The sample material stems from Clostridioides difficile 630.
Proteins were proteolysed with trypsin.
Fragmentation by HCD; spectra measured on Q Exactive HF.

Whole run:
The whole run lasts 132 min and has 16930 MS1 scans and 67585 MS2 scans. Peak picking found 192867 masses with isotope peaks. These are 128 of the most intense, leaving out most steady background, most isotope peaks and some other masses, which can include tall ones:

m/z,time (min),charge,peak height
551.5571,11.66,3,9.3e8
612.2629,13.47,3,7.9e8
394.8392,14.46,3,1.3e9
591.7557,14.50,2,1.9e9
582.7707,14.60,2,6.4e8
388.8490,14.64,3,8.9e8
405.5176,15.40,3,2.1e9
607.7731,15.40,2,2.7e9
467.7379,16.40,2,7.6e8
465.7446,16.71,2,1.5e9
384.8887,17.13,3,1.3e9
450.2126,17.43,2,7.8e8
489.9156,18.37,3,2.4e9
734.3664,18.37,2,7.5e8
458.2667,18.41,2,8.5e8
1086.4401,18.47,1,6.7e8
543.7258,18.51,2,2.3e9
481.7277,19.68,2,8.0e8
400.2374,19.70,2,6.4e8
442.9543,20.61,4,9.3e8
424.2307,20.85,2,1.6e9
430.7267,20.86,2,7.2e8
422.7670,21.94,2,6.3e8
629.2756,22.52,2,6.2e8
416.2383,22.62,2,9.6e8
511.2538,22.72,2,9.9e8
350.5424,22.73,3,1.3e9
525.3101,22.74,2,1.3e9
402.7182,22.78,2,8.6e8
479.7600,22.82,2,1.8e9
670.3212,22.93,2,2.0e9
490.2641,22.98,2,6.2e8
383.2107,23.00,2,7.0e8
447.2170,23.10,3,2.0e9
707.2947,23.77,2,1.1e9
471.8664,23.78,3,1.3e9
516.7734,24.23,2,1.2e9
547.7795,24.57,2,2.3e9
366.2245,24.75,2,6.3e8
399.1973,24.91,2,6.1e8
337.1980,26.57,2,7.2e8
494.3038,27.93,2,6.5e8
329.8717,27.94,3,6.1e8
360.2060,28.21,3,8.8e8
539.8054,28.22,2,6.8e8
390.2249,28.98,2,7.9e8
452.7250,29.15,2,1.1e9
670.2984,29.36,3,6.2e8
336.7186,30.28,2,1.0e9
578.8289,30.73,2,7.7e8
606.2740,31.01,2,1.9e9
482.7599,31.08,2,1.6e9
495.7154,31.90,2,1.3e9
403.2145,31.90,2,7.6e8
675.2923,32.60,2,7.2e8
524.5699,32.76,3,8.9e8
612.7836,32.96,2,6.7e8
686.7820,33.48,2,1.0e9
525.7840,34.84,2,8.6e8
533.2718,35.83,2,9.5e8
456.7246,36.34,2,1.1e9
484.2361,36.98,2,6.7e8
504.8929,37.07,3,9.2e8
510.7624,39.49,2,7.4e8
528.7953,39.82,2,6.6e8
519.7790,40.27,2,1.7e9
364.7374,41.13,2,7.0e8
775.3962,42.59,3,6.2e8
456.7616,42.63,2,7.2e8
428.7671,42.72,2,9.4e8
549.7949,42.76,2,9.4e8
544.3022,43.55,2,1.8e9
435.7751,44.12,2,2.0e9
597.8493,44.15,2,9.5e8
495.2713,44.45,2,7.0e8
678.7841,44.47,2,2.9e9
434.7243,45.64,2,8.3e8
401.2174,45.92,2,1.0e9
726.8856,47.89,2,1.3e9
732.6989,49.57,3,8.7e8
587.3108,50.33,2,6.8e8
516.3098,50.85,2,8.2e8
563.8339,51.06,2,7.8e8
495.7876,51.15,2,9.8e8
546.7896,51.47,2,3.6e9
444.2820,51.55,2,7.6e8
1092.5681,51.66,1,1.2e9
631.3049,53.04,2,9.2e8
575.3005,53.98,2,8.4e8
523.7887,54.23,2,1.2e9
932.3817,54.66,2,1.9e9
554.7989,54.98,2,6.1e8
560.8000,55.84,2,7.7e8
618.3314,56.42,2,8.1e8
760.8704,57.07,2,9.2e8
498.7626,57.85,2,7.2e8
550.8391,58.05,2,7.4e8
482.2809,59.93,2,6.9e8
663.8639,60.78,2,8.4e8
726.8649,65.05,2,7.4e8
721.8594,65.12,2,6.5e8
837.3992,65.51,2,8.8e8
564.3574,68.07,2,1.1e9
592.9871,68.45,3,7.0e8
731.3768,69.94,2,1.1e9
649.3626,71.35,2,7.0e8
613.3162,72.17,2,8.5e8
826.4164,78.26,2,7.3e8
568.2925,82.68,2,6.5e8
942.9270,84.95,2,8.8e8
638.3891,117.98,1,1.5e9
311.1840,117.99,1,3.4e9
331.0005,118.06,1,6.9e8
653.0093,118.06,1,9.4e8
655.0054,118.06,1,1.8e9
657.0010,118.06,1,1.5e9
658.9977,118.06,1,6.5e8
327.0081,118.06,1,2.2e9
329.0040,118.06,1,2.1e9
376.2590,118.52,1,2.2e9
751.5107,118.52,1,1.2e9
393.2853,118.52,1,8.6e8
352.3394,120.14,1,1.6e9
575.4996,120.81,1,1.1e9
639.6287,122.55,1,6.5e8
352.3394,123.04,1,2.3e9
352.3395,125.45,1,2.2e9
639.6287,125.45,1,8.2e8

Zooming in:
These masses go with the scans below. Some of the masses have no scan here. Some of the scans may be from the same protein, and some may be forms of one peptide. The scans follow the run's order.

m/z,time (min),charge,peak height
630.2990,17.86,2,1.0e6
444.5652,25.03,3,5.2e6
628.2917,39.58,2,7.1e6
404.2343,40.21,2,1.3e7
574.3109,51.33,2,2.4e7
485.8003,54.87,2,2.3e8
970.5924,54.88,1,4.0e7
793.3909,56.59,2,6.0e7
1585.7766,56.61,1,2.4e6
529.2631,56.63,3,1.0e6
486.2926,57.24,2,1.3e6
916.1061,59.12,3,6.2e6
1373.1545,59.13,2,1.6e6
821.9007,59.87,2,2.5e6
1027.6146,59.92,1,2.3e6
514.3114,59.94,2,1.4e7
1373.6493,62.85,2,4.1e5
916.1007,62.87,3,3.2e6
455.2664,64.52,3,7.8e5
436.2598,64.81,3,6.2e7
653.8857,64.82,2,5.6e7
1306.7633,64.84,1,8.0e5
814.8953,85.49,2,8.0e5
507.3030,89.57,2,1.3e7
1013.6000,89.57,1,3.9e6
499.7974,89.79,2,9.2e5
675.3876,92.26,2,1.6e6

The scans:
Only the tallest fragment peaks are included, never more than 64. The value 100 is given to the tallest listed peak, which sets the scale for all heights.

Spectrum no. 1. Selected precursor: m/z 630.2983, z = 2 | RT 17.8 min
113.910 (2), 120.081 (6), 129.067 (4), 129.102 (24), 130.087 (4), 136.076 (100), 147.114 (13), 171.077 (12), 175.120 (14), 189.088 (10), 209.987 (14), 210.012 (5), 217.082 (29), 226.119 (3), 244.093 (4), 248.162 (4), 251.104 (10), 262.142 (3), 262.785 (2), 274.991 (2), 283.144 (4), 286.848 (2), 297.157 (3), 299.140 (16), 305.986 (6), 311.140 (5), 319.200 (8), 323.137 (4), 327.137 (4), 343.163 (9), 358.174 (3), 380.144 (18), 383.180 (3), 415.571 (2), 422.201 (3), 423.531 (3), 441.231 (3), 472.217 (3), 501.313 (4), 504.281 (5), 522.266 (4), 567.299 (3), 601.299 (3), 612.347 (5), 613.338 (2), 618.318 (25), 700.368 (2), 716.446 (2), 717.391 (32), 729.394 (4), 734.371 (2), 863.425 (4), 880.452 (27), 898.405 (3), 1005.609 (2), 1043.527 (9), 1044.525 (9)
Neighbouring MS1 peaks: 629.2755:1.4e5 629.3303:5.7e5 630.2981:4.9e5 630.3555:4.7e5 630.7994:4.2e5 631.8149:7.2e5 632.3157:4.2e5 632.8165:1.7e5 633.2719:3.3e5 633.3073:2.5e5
Interpretation: TDYYVNNKDK
Match confidence: 0.99
Source protein: Phage-related cell wall hydrolase (Endolysin) (CD630_18980, Q187L1)
Assigned peaks:
  136.076 immonium Y
  717.391 y6
  217.082 b2
  880.452 y7
  618.318 y5
  129.102 y1-H2O
  380.144 b3
  299.140 internal-YY-CO
  147.114 y1
  189.088 a2
  1044.525 y8 iso1
  1043.527 y8
  504.281 y4
  327.137 internal-YY
  130.087 y1-NH3
  863.425 y7-NH3
  522.266 y8 2+
  601.299 y5-NH3
  472.217 internal-NNKD
  358.174 internal-NKD
  262.142 y2
  700.368 y6-NH3

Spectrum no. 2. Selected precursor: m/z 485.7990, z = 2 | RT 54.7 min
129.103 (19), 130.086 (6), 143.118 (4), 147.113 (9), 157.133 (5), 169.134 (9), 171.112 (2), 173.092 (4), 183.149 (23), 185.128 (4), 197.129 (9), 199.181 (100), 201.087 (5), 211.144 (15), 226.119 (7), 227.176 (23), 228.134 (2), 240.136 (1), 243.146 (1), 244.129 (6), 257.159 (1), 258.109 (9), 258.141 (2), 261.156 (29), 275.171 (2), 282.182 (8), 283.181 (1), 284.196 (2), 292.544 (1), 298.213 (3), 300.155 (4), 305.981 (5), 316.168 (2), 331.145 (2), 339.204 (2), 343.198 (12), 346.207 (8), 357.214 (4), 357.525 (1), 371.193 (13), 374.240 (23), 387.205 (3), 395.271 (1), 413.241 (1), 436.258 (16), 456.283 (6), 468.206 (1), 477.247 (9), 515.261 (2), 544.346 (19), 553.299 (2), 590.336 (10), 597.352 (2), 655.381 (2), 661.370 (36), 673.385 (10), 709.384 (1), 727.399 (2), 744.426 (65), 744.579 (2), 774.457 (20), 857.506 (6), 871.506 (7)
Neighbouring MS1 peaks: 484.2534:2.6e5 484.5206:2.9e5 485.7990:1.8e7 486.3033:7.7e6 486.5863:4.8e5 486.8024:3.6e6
Interpretation: LIAEGILNK
Match confidence: 0.99
Source protein: Phage-related cell wall hydrolase (Endolysin) (CD630_18980, Q187L1)
Assigned peaks:
  199.181 a2
  744.426 y7
  261.156 y2
  374.240 y3
  227.176 b2
  129.103 y1-H2O
  544.346 y5
  371.193 internal-IAEG
  673.385 y6
  147.113 y1
  258.109 internal-AEG
  857.506 y8
  130.086 y1-NH3
  244.129 y2-NH3
  201.087 internal-AE
  157.133 internal-IA-CO
  185.128 internal-IA
  300.155 internal-EGI
  173.092 internal-AE-CO
  143.118 internal-GI-CO
  357.214 y3-NH3
  298.213 b3
  727.399 y7-NH3
  284.196 internal-GIL
  228.134 internal-LN
  171.112 internal-GI
  655.381 y6-H2O
  243.146 y2-H2O
  413.241 internal-EGIL
Probably mixed in: VPLAIMAQK, 2+, precursor 485.79. Ions: b2 197.129, y2 275.171, y3 346.207, y4 477.247, y5 590.336, y6 661.370, y7 774.457, y8 871.506

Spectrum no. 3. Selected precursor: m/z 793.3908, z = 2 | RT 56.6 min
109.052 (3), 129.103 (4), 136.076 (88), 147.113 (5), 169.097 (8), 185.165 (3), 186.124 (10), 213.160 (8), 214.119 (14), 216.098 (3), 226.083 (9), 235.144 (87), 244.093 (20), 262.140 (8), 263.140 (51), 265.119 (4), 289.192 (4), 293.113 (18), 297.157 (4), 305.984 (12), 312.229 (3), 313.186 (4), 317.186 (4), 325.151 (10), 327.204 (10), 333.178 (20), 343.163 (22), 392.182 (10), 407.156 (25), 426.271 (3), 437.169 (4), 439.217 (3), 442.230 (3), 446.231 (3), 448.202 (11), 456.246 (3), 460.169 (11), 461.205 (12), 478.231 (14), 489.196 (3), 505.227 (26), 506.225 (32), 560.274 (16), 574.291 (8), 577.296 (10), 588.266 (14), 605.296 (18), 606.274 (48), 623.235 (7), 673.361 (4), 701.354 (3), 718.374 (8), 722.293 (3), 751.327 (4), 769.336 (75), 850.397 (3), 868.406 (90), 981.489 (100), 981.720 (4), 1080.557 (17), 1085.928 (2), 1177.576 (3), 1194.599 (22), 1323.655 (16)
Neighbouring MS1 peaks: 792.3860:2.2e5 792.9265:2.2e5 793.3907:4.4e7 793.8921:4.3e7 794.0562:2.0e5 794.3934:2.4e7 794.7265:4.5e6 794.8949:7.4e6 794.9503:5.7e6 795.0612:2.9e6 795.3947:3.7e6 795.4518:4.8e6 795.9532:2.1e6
Interpretation: VYENVIVYTGDADK
Match confidence: 0.99
Source protein: Phage-related cell wall hydrolase (Endolysin) (CD630_18980, Q187L1)
Assigned peaks:
  981.489 y9
  868.406 y8
  136.076 immonium Y
  235.144 a2
  769.336 y7
  263.140 b2
  606.274 y6
  506.225 b4
  505.227 y5
  407.156 internal-YEN
  343.163 internal-ENV
  1194.599 y11
  333.178 y3
  244.093 internal-EN
  293.113 internal-YE
  605.296 b5
  1080.557 y10
  1323.655 y12
  478.231 a4
  214.119 internal-NV
  588.266 b5-NH3
  448.202 y4
  392.182 b3
  325.151 internal-ENV-H2O
  186.124 internal-NV-CO
  327.204 internal-NVI
  577.296 a5
  226.083 internal-EN-H2O
  262.140 y2
  718.374 b6
  213.160 internal-VI
  147.113 y1
  265.119 internal-YT
  129.103 y1-H2O
  751.327 y7-H2O
  437.169 internal-YTGD
  185.165 internal-VI-CO
  216.098 internal-EN-CO
  489.196 b4-NH3
  456.246 internal-ENVI
  701.354 b6-NH3
  1177.576 y11-NH3
  850.397 y8-H2O
  426.271 internal-NVIV
  312.229 internal-VIV

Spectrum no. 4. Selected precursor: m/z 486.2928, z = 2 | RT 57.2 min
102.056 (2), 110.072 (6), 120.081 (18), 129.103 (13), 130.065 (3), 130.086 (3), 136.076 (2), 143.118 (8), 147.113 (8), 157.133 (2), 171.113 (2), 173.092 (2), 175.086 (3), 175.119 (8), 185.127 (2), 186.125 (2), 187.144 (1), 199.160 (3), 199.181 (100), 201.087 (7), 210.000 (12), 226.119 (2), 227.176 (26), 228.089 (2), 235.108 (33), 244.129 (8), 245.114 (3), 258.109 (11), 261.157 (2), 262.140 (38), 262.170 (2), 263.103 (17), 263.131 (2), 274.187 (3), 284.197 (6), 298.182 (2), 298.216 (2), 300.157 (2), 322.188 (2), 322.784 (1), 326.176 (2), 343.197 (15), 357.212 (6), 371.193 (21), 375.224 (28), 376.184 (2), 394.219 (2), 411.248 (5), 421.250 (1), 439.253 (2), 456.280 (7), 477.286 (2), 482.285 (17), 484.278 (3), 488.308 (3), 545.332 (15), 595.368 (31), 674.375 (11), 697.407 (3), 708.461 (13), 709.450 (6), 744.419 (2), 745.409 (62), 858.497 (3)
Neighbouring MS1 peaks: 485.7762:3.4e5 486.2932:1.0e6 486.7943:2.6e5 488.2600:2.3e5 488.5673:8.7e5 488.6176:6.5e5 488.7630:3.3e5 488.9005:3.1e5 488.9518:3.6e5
Compared with scan 2, this peptide measures about 0.99 Da heavier. Recurring here: scan 2's b2, b3 and y1. Moved by the same mass: that scan's y2 to 262.140, y3 to 375.224, y5 to 545.332, y6 to 674.375, y7 to 745.409.
Interpretation: LIAEGILN[Deamidated]K
Match confidence: 0.99
Source protein: Phage-related cell wall hydrolase (Endolysin) (CD630_18980, Q187L1)
Assigned peaks:
  199.181 a2
  745.409 y7
  262.140 y2
  375.224 y3
  227.176 b2
  371.193 internal-IAEG
  545.332 y5
  129.103 y1-H2O
  258.109 internal-AEG
  674.375 y6
  147.113 y1
  143.118 internal-GI-CO
  244.129 y2-H2O
  456.280 a5
  201.087 internal-AE
  357.212 y3-H2O
  284.197 internal-GIL
  484.278 b5
  130.086 y1-NH3
  245.114 y2-NH3
  858.497 y8
  488.308 y4
  185.127 internal-IA
  300.157 internal-EGI
  173.092 internal-AE-CO
  298.216 b3
  102.056 immonium E
  477.286 parent-H2O 2+
  157.133 internal-IA-CO
  171.113 internal-GI

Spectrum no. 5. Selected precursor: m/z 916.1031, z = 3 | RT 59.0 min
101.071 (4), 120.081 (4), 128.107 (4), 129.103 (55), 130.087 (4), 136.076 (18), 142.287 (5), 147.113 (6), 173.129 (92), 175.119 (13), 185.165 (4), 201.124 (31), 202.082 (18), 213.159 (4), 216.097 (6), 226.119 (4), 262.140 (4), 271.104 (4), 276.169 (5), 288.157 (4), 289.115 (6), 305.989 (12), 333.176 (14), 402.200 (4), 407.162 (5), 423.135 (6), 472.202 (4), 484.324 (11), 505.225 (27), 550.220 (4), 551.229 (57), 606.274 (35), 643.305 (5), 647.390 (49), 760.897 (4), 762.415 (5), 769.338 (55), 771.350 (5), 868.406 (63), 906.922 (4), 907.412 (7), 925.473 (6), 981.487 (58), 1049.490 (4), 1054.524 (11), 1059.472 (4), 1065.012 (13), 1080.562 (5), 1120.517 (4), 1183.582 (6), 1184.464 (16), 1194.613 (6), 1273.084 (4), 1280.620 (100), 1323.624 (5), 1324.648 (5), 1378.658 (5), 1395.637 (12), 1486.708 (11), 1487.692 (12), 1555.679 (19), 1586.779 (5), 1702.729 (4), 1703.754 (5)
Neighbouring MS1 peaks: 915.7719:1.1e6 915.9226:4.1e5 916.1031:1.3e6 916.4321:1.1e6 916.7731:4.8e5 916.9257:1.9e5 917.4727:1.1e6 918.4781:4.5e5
Interpretation: SISNSQGGGEN[Deamidated]KVYENVIVYTGDADK with an M+1 precursor
Match confidence: 0.65
Competing matches: SISNSQGGGENKVYEN[Deamidated]VIVYTGDADK with an M+1 precursor, 0.20
Source protein: Phage-related cell wall hydrolase (Endolysin) (CD630_18980, Q187L1)
Assigned peaks (best match):
  173.129 a2
  868.406 y8
  981.487 y9
  129.103 y1-H2O
  769.338 y7
  606.274 y6
  201.124 b2
  505.225 y5
  136.076 immonium Y
  202.082 internal-SN
  333.176 y3
  1065.012 y20 2+
  1486.708 y13
  147.113 y1
  289.115 internal-SNS
  216.097 internal-SQ
  1194.613 y11
  1080.562 y10
  1323.624 y12
  262.140 y2
  101.071 immonium Q
  130.087 y1-NH3
  402.200 b4
  472.202 b5-NH3
  185.165 internal-VI-CO
  288.157 b3
  1120.517 y21-NH3 2+
  1273.084 y24 2+
  213.159 internal-VI
  271.104 internal-SNS-H2O

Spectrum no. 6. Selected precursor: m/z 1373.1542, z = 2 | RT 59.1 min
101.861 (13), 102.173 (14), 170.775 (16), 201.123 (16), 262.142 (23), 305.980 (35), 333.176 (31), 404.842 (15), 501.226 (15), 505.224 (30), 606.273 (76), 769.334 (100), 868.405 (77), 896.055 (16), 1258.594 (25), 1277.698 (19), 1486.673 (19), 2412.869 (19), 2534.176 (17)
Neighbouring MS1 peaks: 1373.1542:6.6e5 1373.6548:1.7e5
Interpretation: SISNSQGGGENKVYENVIVYTGDADK with an M+1 precursor
Match confidence: 0.85
Source protein: Phage-related cell wall hydrolase (Endolysin) (CD630_18980, Q187L1)
Assigned peaks:
  769.334 y7
  868.405 y8
  606.273 y6
  333.176 y3
  505.224 y5
  1258.594 b13
  262.142 y2
  201.123 b2

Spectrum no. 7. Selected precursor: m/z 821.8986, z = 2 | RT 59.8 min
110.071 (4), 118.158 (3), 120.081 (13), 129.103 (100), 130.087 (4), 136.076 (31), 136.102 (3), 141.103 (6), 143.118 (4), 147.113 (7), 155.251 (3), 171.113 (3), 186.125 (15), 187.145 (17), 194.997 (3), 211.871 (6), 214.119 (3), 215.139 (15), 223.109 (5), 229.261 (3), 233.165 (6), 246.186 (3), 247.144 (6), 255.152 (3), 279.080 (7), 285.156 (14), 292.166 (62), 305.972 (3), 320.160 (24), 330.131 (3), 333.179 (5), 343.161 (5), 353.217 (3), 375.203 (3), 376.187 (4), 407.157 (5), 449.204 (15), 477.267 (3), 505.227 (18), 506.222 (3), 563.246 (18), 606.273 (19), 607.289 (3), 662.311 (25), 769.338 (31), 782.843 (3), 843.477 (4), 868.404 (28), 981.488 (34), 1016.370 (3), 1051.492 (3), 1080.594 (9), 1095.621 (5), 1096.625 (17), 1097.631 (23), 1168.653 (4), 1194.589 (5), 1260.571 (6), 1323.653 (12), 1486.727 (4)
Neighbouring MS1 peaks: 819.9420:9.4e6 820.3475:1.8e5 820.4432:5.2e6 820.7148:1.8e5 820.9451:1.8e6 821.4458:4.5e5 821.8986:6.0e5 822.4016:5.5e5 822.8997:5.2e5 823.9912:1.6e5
Relative to scan 3, this peptide measures about 57.02 Da heavier. The peaks in common include that scan's y3, y5, y6, y7, y8, y9, y11 and y12. Shifted by that mass: that scan's b2 to 320.160, b3 to 449.204, b4 to 563.246, b5 to 662.311.
Interpretation: [Carbamidomethyl]-VYENVIVYTGDADK
Match confidence: 0.90
Source protein: Phage-related cell wall hydrolase (Endolysin) (CD630_18980, Q187L1)
Assigned peaks:
  129.103 a1
  292.166 a2
  981.488 y9
  136.076 immonium Y
  769.338 y7
  868.404 y8
  662.311 b5
  320.160 b2
  606.273 y6
  563.246 b4
  505.227 y5
  186.125 internal-NV-CO
  449.204 b3
  1323.653 y12
  147.113 y1
  333.179 y3
  343.161 internal-ENV
  1194.589 y11
  407.157 internal-YEN
  130.087 y1-NH3
  1486.727 y13
  506.222 internal-YENV
  214.119 internal-NV
  477.267 internal-IVYT

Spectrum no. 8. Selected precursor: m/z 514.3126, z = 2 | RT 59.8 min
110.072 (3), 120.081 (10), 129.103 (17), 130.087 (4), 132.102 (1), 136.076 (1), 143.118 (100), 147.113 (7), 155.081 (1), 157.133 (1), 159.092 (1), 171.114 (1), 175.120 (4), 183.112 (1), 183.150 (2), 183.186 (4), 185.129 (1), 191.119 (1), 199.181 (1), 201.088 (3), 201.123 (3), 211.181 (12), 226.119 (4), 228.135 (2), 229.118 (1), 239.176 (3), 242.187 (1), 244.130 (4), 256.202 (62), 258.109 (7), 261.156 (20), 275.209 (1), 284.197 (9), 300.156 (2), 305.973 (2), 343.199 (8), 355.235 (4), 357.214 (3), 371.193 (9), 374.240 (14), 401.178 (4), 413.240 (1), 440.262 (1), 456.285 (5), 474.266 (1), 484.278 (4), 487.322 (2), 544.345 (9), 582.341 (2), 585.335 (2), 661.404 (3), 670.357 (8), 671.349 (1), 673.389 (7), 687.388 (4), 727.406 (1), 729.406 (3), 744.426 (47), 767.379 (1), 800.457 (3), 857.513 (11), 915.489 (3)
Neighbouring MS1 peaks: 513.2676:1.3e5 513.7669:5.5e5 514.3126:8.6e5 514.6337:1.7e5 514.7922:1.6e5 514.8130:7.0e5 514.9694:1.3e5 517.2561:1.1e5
Against scan 2, this peptide measures about 57.03 Da heavier. Recurring here: scan 2's y1, y2, y3, y5, y6, y7 and y8. Shifted by that mass: that scan's b2 to 284.197, b3 to 355.235.
Interpretation: [Carbamidomethyl]-LIAEGILNK
Match confidence: 0.90
Source protein: Phage-related cell wall hydrolase (Endolysin) (CD630_18980, Q187L1)
Assigned peaks:
  143.118 a1
  256.202 a2
  744.426 y7
  261.156 y2
  129.103 y1-H2O
  374.240 y3
  857.513 y8
  284.197 b2
  371.193 internal-IAEG
  544.345 y5
  673.389 y6
  147.113 y1
  258.109 internal-AEG
  456.285 a4
  484.278 b4
  355.235 b3
  244.130 y2-NH3
  130.087 y1-NH3
  357.214 y3-NH3
  201.088 internal-AE
  300.156 internal-EGI
  228.135 internal-LN
  487.322 y4
  185.129 internal-IA
  157.133 internal-IA-CO
  727.406 y7-NH3
  171.114 b1
  413.240 internal-EGIL

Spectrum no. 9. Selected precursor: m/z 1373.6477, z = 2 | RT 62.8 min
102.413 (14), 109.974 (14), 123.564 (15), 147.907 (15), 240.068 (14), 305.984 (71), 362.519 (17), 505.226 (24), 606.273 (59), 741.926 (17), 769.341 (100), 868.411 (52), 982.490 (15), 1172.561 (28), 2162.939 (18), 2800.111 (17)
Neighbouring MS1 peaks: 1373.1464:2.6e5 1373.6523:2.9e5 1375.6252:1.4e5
Interpretation: SISNSQGGGENKVYEN[Deamidated]VIVYTGDADK with an M+1 precursor
Match confidence: 0.25
Competing matches: SISNSQGGGEN[Deamidated]KVYENVIVYTGDADK with an M+1 precursor, 0.25; SISNSQ[Deamidated]GGGENKVYENVIVYTGDADK with an M+1 precursor, 0.05; SISN[Deamidated]SQGGGENKVYENVIVYTGDADK with an M+1 precursor, 0.05
Source protein: Phage-related cell wall hydrolase (Endolysin) (CD630_18980, Q187L1), if the peptide is right
Assigned peaks (best match):
  769.341 y7
  606.273 y6
  868.411 y8
  1172.561 y22 2+
  505.226 y5

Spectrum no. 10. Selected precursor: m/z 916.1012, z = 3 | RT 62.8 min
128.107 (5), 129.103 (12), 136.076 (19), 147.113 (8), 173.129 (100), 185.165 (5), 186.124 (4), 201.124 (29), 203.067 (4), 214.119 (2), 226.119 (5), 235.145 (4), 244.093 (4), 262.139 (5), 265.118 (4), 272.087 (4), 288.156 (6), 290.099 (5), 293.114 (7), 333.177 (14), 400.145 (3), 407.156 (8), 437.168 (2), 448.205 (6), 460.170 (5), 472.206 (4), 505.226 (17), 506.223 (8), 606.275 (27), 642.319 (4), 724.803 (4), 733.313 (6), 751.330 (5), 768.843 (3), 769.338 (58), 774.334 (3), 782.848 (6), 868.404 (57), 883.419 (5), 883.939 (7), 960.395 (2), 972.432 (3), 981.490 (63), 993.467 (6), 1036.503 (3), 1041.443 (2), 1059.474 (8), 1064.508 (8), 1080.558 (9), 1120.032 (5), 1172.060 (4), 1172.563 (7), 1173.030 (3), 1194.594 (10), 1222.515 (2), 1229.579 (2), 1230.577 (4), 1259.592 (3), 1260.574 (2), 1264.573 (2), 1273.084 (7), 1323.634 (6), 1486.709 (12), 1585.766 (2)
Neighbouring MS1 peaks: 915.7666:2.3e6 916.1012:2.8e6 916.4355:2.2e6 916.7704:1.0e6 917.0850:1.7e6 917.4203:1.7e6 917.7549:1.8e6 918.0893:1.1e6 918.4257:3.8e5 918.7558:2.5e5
Interpretation: SISN[Deamidated]SQGGGENKVYENVIVYTGDADK with an M+1 precursor
Match confidence: 0.75
Competing matches: SISNSQGGGEN[Deamidated]KVYENVIVYTGDADK with an M+1 precursor, 0.05; SISNSQ[Deamidated]GGGENKVYENVIVYTGDADK with an M+1 precursor, 0.05
Source protein: Phage-related cell wall hydrolase (Endolysin) (CD630_18980, Q187L1)
Assigned peaks (best match):
  173.129 a2
  981.490 y9
  769.338 y7
  868.404 y8
  201.124 b2
  606.275 y6
  136.076 immonium Y
  505.226 y5
  333.177 y3
  129.103 y1-H2O
  1486.709 y13
  1194.594 y11
  1080.558 y10
  147.113 y1
  1064.508 y20 2+
  407.156 internal-YEN
  506.223 internal-VYEN
  1273.084 y24 2+
  293.114 internal-YE
  1172.563 y22 2+ iso1
  1323.634 y12
  288.156 b3
  448.205 y4
  1120.032 y21-NH3 2+
  262.139 y2
  290.099 internal-SN[Deamidated]S
  751.330 y7-H2O
  244.093 internal-EN
  186.124 internal-NV-CO
  272.087 internal-SN[Deamidated]S-H2O
  265.118 internal-YT
  203.067 internal-SN[Deamidated]
  1172.060 y22 2+
  472.206 b5-H2O
  1259.592 b13
  437.168 internal-YTGD
  214.119 internal-NV
  1229.579 y23 2+
  1264.573 y24-NH3 2+
  1585.766 y14

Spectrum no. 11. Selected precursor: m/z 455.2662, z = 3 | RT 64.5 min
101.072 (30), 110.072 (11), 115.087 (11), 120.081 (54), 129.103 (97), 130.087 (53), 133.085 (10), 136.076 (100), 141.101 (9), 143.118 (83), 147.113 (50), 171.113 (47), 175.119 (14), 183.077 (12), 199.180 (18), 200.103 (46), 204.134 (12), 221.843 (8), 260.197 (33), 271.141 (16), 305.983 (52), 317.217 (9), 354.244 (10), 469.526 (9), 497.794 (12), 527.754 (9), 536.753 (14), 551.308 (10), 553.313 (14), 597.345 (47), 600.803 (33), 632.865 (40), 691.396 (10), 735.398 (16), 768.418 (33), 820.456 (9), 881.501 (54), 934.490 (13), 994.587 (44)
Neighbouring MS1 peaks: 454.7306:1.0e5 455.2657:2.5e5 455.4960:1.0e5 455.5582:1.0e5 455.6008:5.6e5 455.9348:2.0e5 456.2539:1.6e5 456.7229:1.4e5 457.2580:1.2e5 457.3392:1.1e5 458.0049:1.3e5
Interpretation: VAAQILH[Carbamidomethyl]WQLK
Match confidence: 0.70
Source protein: Phage-related cell wall hydrolase (Endolysin) (CD630_18980, Q187L1), if the peptide is right
Assigned peaks:
  129.103 y1-H2O
  143.118 a2
  881.501 y6
  130.087 y1-NH3
  147.113 y1
  597.345 y9 2+
  171.113 b2
  200.103 internal-AQ
  994.587 y7
  632.865 y10 2+
  260.197 y2
  768.418 y5
  101.072 immonium Q
  271.141 internal-AAQ
  553.313 y8-NH3 2+
  497.794 y7 2+
  110.072 immonium H

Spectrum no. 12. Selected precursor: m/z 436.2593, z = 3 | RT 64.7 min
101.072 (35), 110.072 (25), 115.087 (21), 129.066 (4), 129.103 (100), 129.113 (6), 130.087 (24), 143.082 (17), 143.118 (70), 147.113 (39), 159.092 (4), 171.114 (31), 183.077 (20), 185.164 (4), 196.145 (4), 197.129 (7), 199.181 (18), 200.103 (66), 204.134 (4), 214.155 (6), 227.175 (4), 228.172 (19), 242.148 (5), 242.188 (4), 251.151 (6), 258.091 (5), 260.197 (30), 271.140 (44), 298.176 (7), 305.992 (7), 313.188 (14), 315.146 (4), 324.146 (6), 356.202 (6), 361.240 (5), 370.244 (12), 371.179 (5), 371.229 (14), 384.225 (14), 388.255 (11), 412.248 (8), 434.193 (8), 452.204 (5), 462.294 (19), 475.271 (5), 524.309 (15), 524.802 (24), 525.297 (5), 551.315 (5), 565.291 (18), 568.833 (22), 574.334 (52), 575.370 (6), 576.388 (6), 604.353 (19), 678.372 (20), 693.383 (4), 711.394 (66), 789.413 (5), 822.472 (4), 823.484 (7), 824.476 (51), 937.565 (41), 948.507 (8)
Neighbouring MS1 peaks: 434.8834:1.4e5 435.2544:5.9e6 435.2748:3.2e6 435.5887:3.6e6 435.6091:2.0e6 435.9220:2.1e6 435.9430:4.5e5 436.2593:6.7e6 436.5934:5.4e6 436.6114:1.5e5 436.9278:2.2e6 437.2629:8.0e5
Interpretation: VAAQILHWQLK
Match confidence: 0.99
Source protein: Phage-related cell wall hydrolase (Endolysin) (CD630_18980, Q187L1)
Assigned peaks:
  129.103 y1-H2O
  143.118 a2
  200.103 internal-AQ
  711.394 y5
  574.334 y4
  824.476 y6
  271.140 internal-AAQ
  937.565 y7
  147.113 y1
  101.072 immonium Q
  171.114 b2
  260.197 y2
  110.072 immonium H
  130.087 y1-NH3
  524.802 y8-NH3 2+
  568.833 y9 2+
  115.087 internal-AA-CO
  604.353 y10 2+
  565.291 internal-LHWQ
  199.181 internal-IL-CO
  143.082 internal-AA
  371.229 y3-NH3
  384.225 internal-AAQI
  313.188 internal-AQI
  370.244 y3-H2O
  388.255 y3
  214.155 a3
  356.202 y5 2+
  251.151 internal-LH
  324.146 internal-HW
  452.204 internal-HWQ
  242.148 b3
  227.175 internal-IL
  315.146 internal-WQ
  159.092 immonium W
  242.188 y2-H2O

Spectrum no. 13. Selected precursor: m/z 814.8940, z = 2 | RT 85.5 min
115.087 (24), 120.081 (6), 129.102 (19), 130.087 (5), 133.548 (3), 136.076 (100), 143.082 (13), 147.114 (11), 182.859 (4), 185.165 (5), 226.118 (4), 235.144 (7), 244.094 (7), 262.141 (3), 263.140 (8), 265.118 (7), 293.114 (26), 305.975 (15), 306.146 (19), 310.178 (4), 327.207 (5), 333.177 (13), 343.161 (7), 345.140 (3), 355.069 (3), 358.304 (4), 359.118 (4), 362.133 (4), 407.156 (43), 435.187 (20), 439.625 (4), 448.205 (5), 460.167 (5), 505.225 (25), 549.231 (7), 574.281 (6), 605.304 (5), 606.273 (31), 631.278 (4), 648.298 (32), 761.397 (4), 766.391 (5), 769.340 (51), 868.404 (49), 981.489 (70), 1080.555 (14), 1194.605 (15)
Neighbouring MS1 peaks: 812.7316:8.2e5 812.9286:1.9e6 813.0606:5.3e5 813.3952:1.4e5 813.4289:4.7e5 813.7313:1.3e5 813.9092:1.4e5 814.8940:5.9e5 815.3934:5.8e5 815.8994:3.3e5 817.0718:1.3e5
Relative to scan 7, the neutral mass is about 14.01 Da lighter. Recurring here: scan 7's y1, y3, y5, y6, y7, y8, y9 and y11. Moved by the same mass: that scan's b2 to 306.146, b3 to 435.187, b4 to 549.231, b5 to 648.298.
Interpretation: [Carbamyl]-VYENVIVYTGDADK
Match confidence: 0.85
Source protein: Phage-related cell wall hydrolase (Endolysin) (CD630_18980, Q187L1)
Assigned peaks:
  136.076 immonium Y
  981.489 y9
  769.340 y7
  868.404 y8
  407.156 internal-YEN
  648.298 b5
  606.273 y6
  293.114 internal-YE
  505.225 y5
  115.087 a1
  435.187 b3
  129.102 y1-H2O
  306.146 b2
  1194.605 y11
  1080.555 y10
  143.082 b1
  333.177 y3
  147.114 y1
  263.140 internal-VY
  343.161 internal-ENV
  549.231 b4
  265.118 internal-YT
  235.144 internal-VY-CO
  244.094 internal-EN
  130.087 y1-NH3
  448.205 y4
  631.278 b5-NH3
  359.118 internal-GDAD
  345.140 internal-TGDA
  262.141 y2

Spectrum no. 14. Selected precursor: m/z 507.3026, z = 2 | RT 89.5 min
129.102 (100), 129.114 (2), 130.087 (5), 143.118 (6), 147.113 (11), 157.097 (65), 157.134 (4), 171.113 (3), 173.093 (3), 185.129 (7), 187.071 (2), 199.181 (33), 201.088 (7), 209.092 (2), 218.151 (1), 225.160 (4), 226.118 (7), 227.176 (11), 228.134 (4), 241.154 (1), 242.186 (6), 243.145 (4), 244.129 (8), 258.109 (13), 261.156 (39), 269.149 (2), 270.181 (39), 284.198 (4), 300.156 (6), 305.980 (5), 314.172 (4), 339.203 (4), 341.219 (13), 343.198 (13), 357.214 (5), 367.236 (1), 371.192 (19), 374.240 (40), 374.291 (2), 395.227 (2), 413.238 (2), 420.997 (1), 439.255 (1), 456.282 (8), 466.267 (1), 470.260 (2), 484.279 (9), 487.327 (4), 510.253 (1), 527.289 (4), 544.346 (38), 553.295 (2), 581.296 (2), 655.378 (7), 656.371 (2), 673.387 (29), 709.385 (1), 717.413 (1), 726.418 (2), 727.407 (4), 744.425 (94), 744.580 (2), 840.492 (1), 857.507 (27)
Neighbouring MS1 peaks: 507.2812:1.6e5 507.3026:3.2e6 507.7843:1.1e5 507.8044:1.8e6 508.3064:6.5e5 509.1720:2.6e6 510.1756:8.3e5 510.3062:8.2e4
Against scan 8, the neutral mass is about 14.02 Da lighter. The peaks in common include scan 8's y1, y2, y3, y4, y5, y6, y7 and y8. Shifted by that mass: that scan's b1 to 157.097, b2 to 270.181, b3 to 341.219, b4 to 470.260.
Interpretation: [Carbamyl]-LIAEGILNK
Match confidence: 0.90
Source protein: Phage-related cell wall hydrolase (Endolysin) (CD630_18980, Q187L1)
Assigned peaks:
  129.102 a1
  744.425 y7
  157.097 b1
  374.240 y3
  270.181 b2
  261.156 y2
  544.346 y5
  199.181 internal-IL-CO
  673.387 y6
  857.507 y8
  371.192 internal-IAEG
  258.109 internal-AEG
  341.219 b3
  227.176 internal-IL
  147.113 y1
  244.129 y2-NH3
  185.129 internal-IA
  201.088 internal-AE
  655.378 y6-H2O
  143.118 internal-GI-CO
  242.186 a2
  300.156 internal-EGI
  357.214 y3-NH3
  130.087 y1-NH3
  487.327 y4
  228.134 internal-LN
  243.145 y2-H2O
  157.134 internal-IA-CO
  284.198 internal-GIL
  314.172 internal-IAE
  171.113 internal-GI
  173.093 internal-AE-CO
  726.418 y7-H2O
  470.260 b4
  187.071 internal-EG
  413.238 internal-EGIL

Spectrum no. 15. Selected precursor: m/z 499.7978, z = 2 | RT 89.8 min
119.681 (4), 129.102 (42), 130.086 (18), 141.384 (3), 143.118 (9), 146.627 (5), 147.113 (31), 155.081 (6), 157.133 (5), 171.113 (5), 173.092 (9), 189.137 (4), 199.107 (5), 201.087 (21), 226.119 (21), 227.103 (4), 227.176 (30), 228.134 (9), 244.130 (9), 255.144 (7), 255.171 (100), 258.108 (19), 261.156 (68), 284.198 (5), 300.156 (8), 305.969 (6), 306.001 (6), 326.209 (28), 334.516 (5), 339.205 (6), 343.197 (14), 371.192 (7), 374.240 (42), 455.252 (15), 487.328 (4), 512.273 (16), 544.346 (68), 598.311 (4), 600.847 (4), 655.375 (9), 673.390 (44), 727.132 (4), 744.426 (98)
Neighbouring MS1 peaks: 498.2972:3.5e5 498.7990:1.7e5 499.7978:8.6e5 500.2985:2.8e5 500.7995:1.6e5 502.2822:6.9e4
Relative to scan 2, this peptide measures about 28.00 Da heavier. Shared peaks include scan 2's y1, y2, y3, y5, y6 and y7. Shifted by that mass: scan 2's b2 to 255.171, b3 to 326.209.
Interpretation: [Formyl]-LIAEGILNK
Match confidence: 0.90
Source protein: Phage-related cell wall hydrolase (Endolysin) (CD630_18980, Q187L1)
Assigned peaks:
  255.171 b2
  744.426 y7
  261.156 y2
  544.346 y5
  673.390 y6
  374.240 y3
  129.102 y1-H2O
  147.113 y1
  227.176 a2
  326.209 b3
  201.087 internal-AE
  258.108 internal-AEG
  130.086 y1-NH3
  512.273 b5
  455.252 b4
  173.092 internal-AE-CO
  244.130 y2-NH3
  143.118 internal-GI-CO
  655.375 y6-H2O
  228.134 internal-LN
  300.156 internal-EGI
  371.192 internal-IAEG
  284.198 internal-GIL
  171.113 internal-GI
  487.328 y4

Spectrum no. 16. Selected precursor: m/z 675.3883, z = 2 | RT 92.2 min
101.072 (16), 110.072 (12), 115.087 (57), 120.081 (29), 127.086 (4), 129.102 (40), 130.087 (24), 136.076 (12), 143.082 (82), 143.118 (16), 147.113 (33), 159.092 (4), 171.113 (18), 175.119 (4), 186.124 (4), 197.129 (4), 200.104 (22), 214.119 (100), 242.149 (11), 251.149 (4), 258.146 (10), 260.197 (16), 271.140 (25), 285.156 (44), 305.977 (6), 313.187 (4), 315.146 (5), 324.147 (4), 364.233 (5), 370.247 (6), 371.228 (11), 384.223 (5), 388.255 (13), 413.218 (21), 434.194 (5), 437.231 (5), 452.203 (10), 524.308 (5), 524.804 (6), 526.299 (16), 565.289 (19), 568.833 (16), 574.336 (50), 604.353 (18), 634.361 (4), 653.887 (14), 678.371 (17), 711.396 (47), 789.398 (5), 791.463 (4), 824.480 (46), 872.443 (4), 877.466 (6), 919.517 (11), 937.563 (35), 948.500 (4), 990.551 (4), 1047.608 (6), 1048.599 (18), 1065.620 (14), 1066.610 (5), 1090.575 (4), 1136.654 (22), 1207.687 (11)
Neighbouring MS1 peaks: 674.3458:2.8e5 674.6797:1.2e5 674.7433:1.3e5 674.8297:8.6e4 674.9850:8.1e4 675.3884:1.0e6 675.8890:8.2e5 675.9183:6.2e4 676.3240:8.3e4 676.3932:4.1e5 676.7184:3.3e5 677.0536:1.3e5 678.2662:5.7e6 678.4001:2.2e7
Against scan 12, this peptide measures about 43.01 Da heavier. Recurring here: scan 12's y2, y3, y4, y5, y6, y7, y9 2+ and y10 2+. Moved by the same mass: that scan's b2 to 214.119, b3 to 285.156.
Interpretation: [Carbamyl]-VAAQILHWQLK
Match confidence: 0.90
Source protein: Phage-related cell wall hydrolase (Endolysin) (CD630_18980, Q187L1)
Assigned peaks:
  214.119 b2
  143.082 b1
  115.087 a1
  574.336 y4
  711.396 y5
  824.480 y6
  285.156 b3
  129.102 y1-H2O
  937.563 y7
  147.113 y1
  271.140 internal-AAQ
  130.087 y1-NH3
  1136.654 y9
  200.104 internal-AQ
  413.218 b4
  565.289 internal-LHWQ
  1048.599 y8-NH3
  604.353 y10 2+
  568.833 y9 2+
  526.299 b5
  101.072 immonium Q
  260.197 y2
  1065.620 y8
  388.255 y3
  110.072 immonium H
  242.149 internal-QI
  371.228 y3-NH3
  1207.687 y10
  452.203 internal-HWQ
  524.804 y8-NH3 2+
  370.247 y3-H2O
  437.231 internal-LHW
  364.233 internal-ILH
  384.223 internal-AAQI
  315.146 internal-WQ
  251.149 internal-LH
  1090.575 b9
  324.147 internal-HW
  313.187 internal-AQI
  186.124 a2
  159.092 immonium W

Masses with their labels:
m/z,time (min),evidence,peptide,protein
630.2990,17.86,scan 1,TDYYVNNKDK,Phage-related cell wall hydrolase (Endolysin) (Q187L1)
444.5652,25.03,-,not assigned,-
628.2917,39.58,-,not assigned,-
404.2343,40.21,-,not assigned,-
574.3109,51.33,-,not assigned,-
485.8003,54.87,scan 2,LIAEGILNK,Phage-related cell wall hydrolase (Endolysin) (Q187L1)
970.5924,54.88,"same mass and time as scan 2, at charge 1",LIAEGILNK,Phage-related cell wall hydrolase (Endolysin) (Q187L1)
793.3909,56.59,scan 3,VYENVIVYTGDADK,Phage-related cell wall hydrolase (Endolysin) (Q187L1)
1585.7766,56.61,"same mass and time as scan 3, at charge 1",VYENVIVYTGDADK,Phage-related cell wall hydrolase (Endolysin) (Q187L1)
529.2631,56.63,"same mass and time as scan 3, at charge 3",VYENVIVYTGDADK,Phage-related cell wall hydrolase (Endolysin) (Q187L1)
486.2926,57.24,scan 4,LIAEGILN[Deamidated]K,Phage-related cell wall hydrolase (Endolysin) (Q187L1)
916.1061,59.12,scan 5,SISNSQGGGEN[Deamidated]KVYENVIVYTGDADK with an M+1 precursor (uncertain),Phage-related cell wall hydrolase (Endolysin) (Q187L1)
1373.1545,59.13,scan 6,SISNSQGGGENKVYENVIVYTGDADK with an M+1 precursor,Phage-related cell wall hydrolase (Endolysin) (Q187L1)
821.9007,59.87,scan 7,[Carbamidomethyl]-VYENVIVYTGDADK,Phage-related cell wall hydrolase (Endolysin) (Q187L1)
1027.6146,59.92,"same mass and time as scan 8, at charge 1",[Carbamidomethyl]-LIAEGILNK,Phage-related cell wall hydrolase (Endolysin) (Q187L1)
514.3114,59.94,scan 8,[Carbamidomethyl]-LIAEGILNK,Phage-related cell wall hydrolase (Endolysin) (Q187L1)
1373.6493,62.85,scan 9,SISNSQGGGENKVYEN[Deamidated]VIVYTGDADK with an M+1 precursor (only a guess),"Phage-related cell wall hydrolase (Endolysin) (Q187L1), if the peptide is right"
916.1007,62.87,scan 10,SISN[Deamidated]SQGGGENKVYENVIVYTGDADK with an M+1 precursor (uncertain),Phage-related cell wall hydrolase (Endolysin) (Q187L1)
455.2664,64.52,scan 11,VAAQILH[Carbamidomethyl]WQLK (uncertain),"Phage-related cell wall hydrolase (Endolysin) (Q187L1), if the peptide is right"
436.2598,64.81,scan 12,VAAQILHWQLK,Phage-related cell wall hydrolase (Endolysin) (Q187L1)
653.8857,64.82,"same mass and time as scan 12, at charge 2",VAAQILHWQLK,Phage-related cell wall hydrolase (Endolysin) (Q187L1)
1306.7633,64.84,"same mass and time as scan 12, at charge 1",VAAQILHWQLK,Phage-related cell wall hydrolase (Endolysin) (Q187L1)
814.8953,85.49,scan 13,[Carbamyl]-VYENVIVYTGDADK,Phage-related cell wall hydrolase (Endolysin) (Q187L1)
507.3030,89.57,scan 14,[Carbamyl]-LIAEGILNK,Phage-related cell wall hydrolase (Endolysin) (Q187L1)
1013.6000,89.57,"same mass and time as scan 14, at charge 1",[Carbamyl]-LIAEGILNK,Phage-related cell wall hydrolase (Endolysin) (Q187L1)
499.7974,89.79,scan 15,[Formyl]-LIAEGILNK,Phage-related cell wall hydrolase (Endolysin) (Q187L1)
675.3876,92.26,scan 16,[Carbamyl]-VAAQILHWQLK,Phage-related cell wall hydrolase (Endolysin) (Q187L1)

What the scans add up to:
- Scans 1, 2, 3, 4, 5, 6, 7, 8, 10, 12, 13, 14, 15 and 16: 5 peptides of Phage-related cell wall hydrolase (Endolysin) (CD630_18980, Q187L1). These scans cover residues 150-159 and 163-208 of its 262 residues. Scans 9 and 11 may belong here too.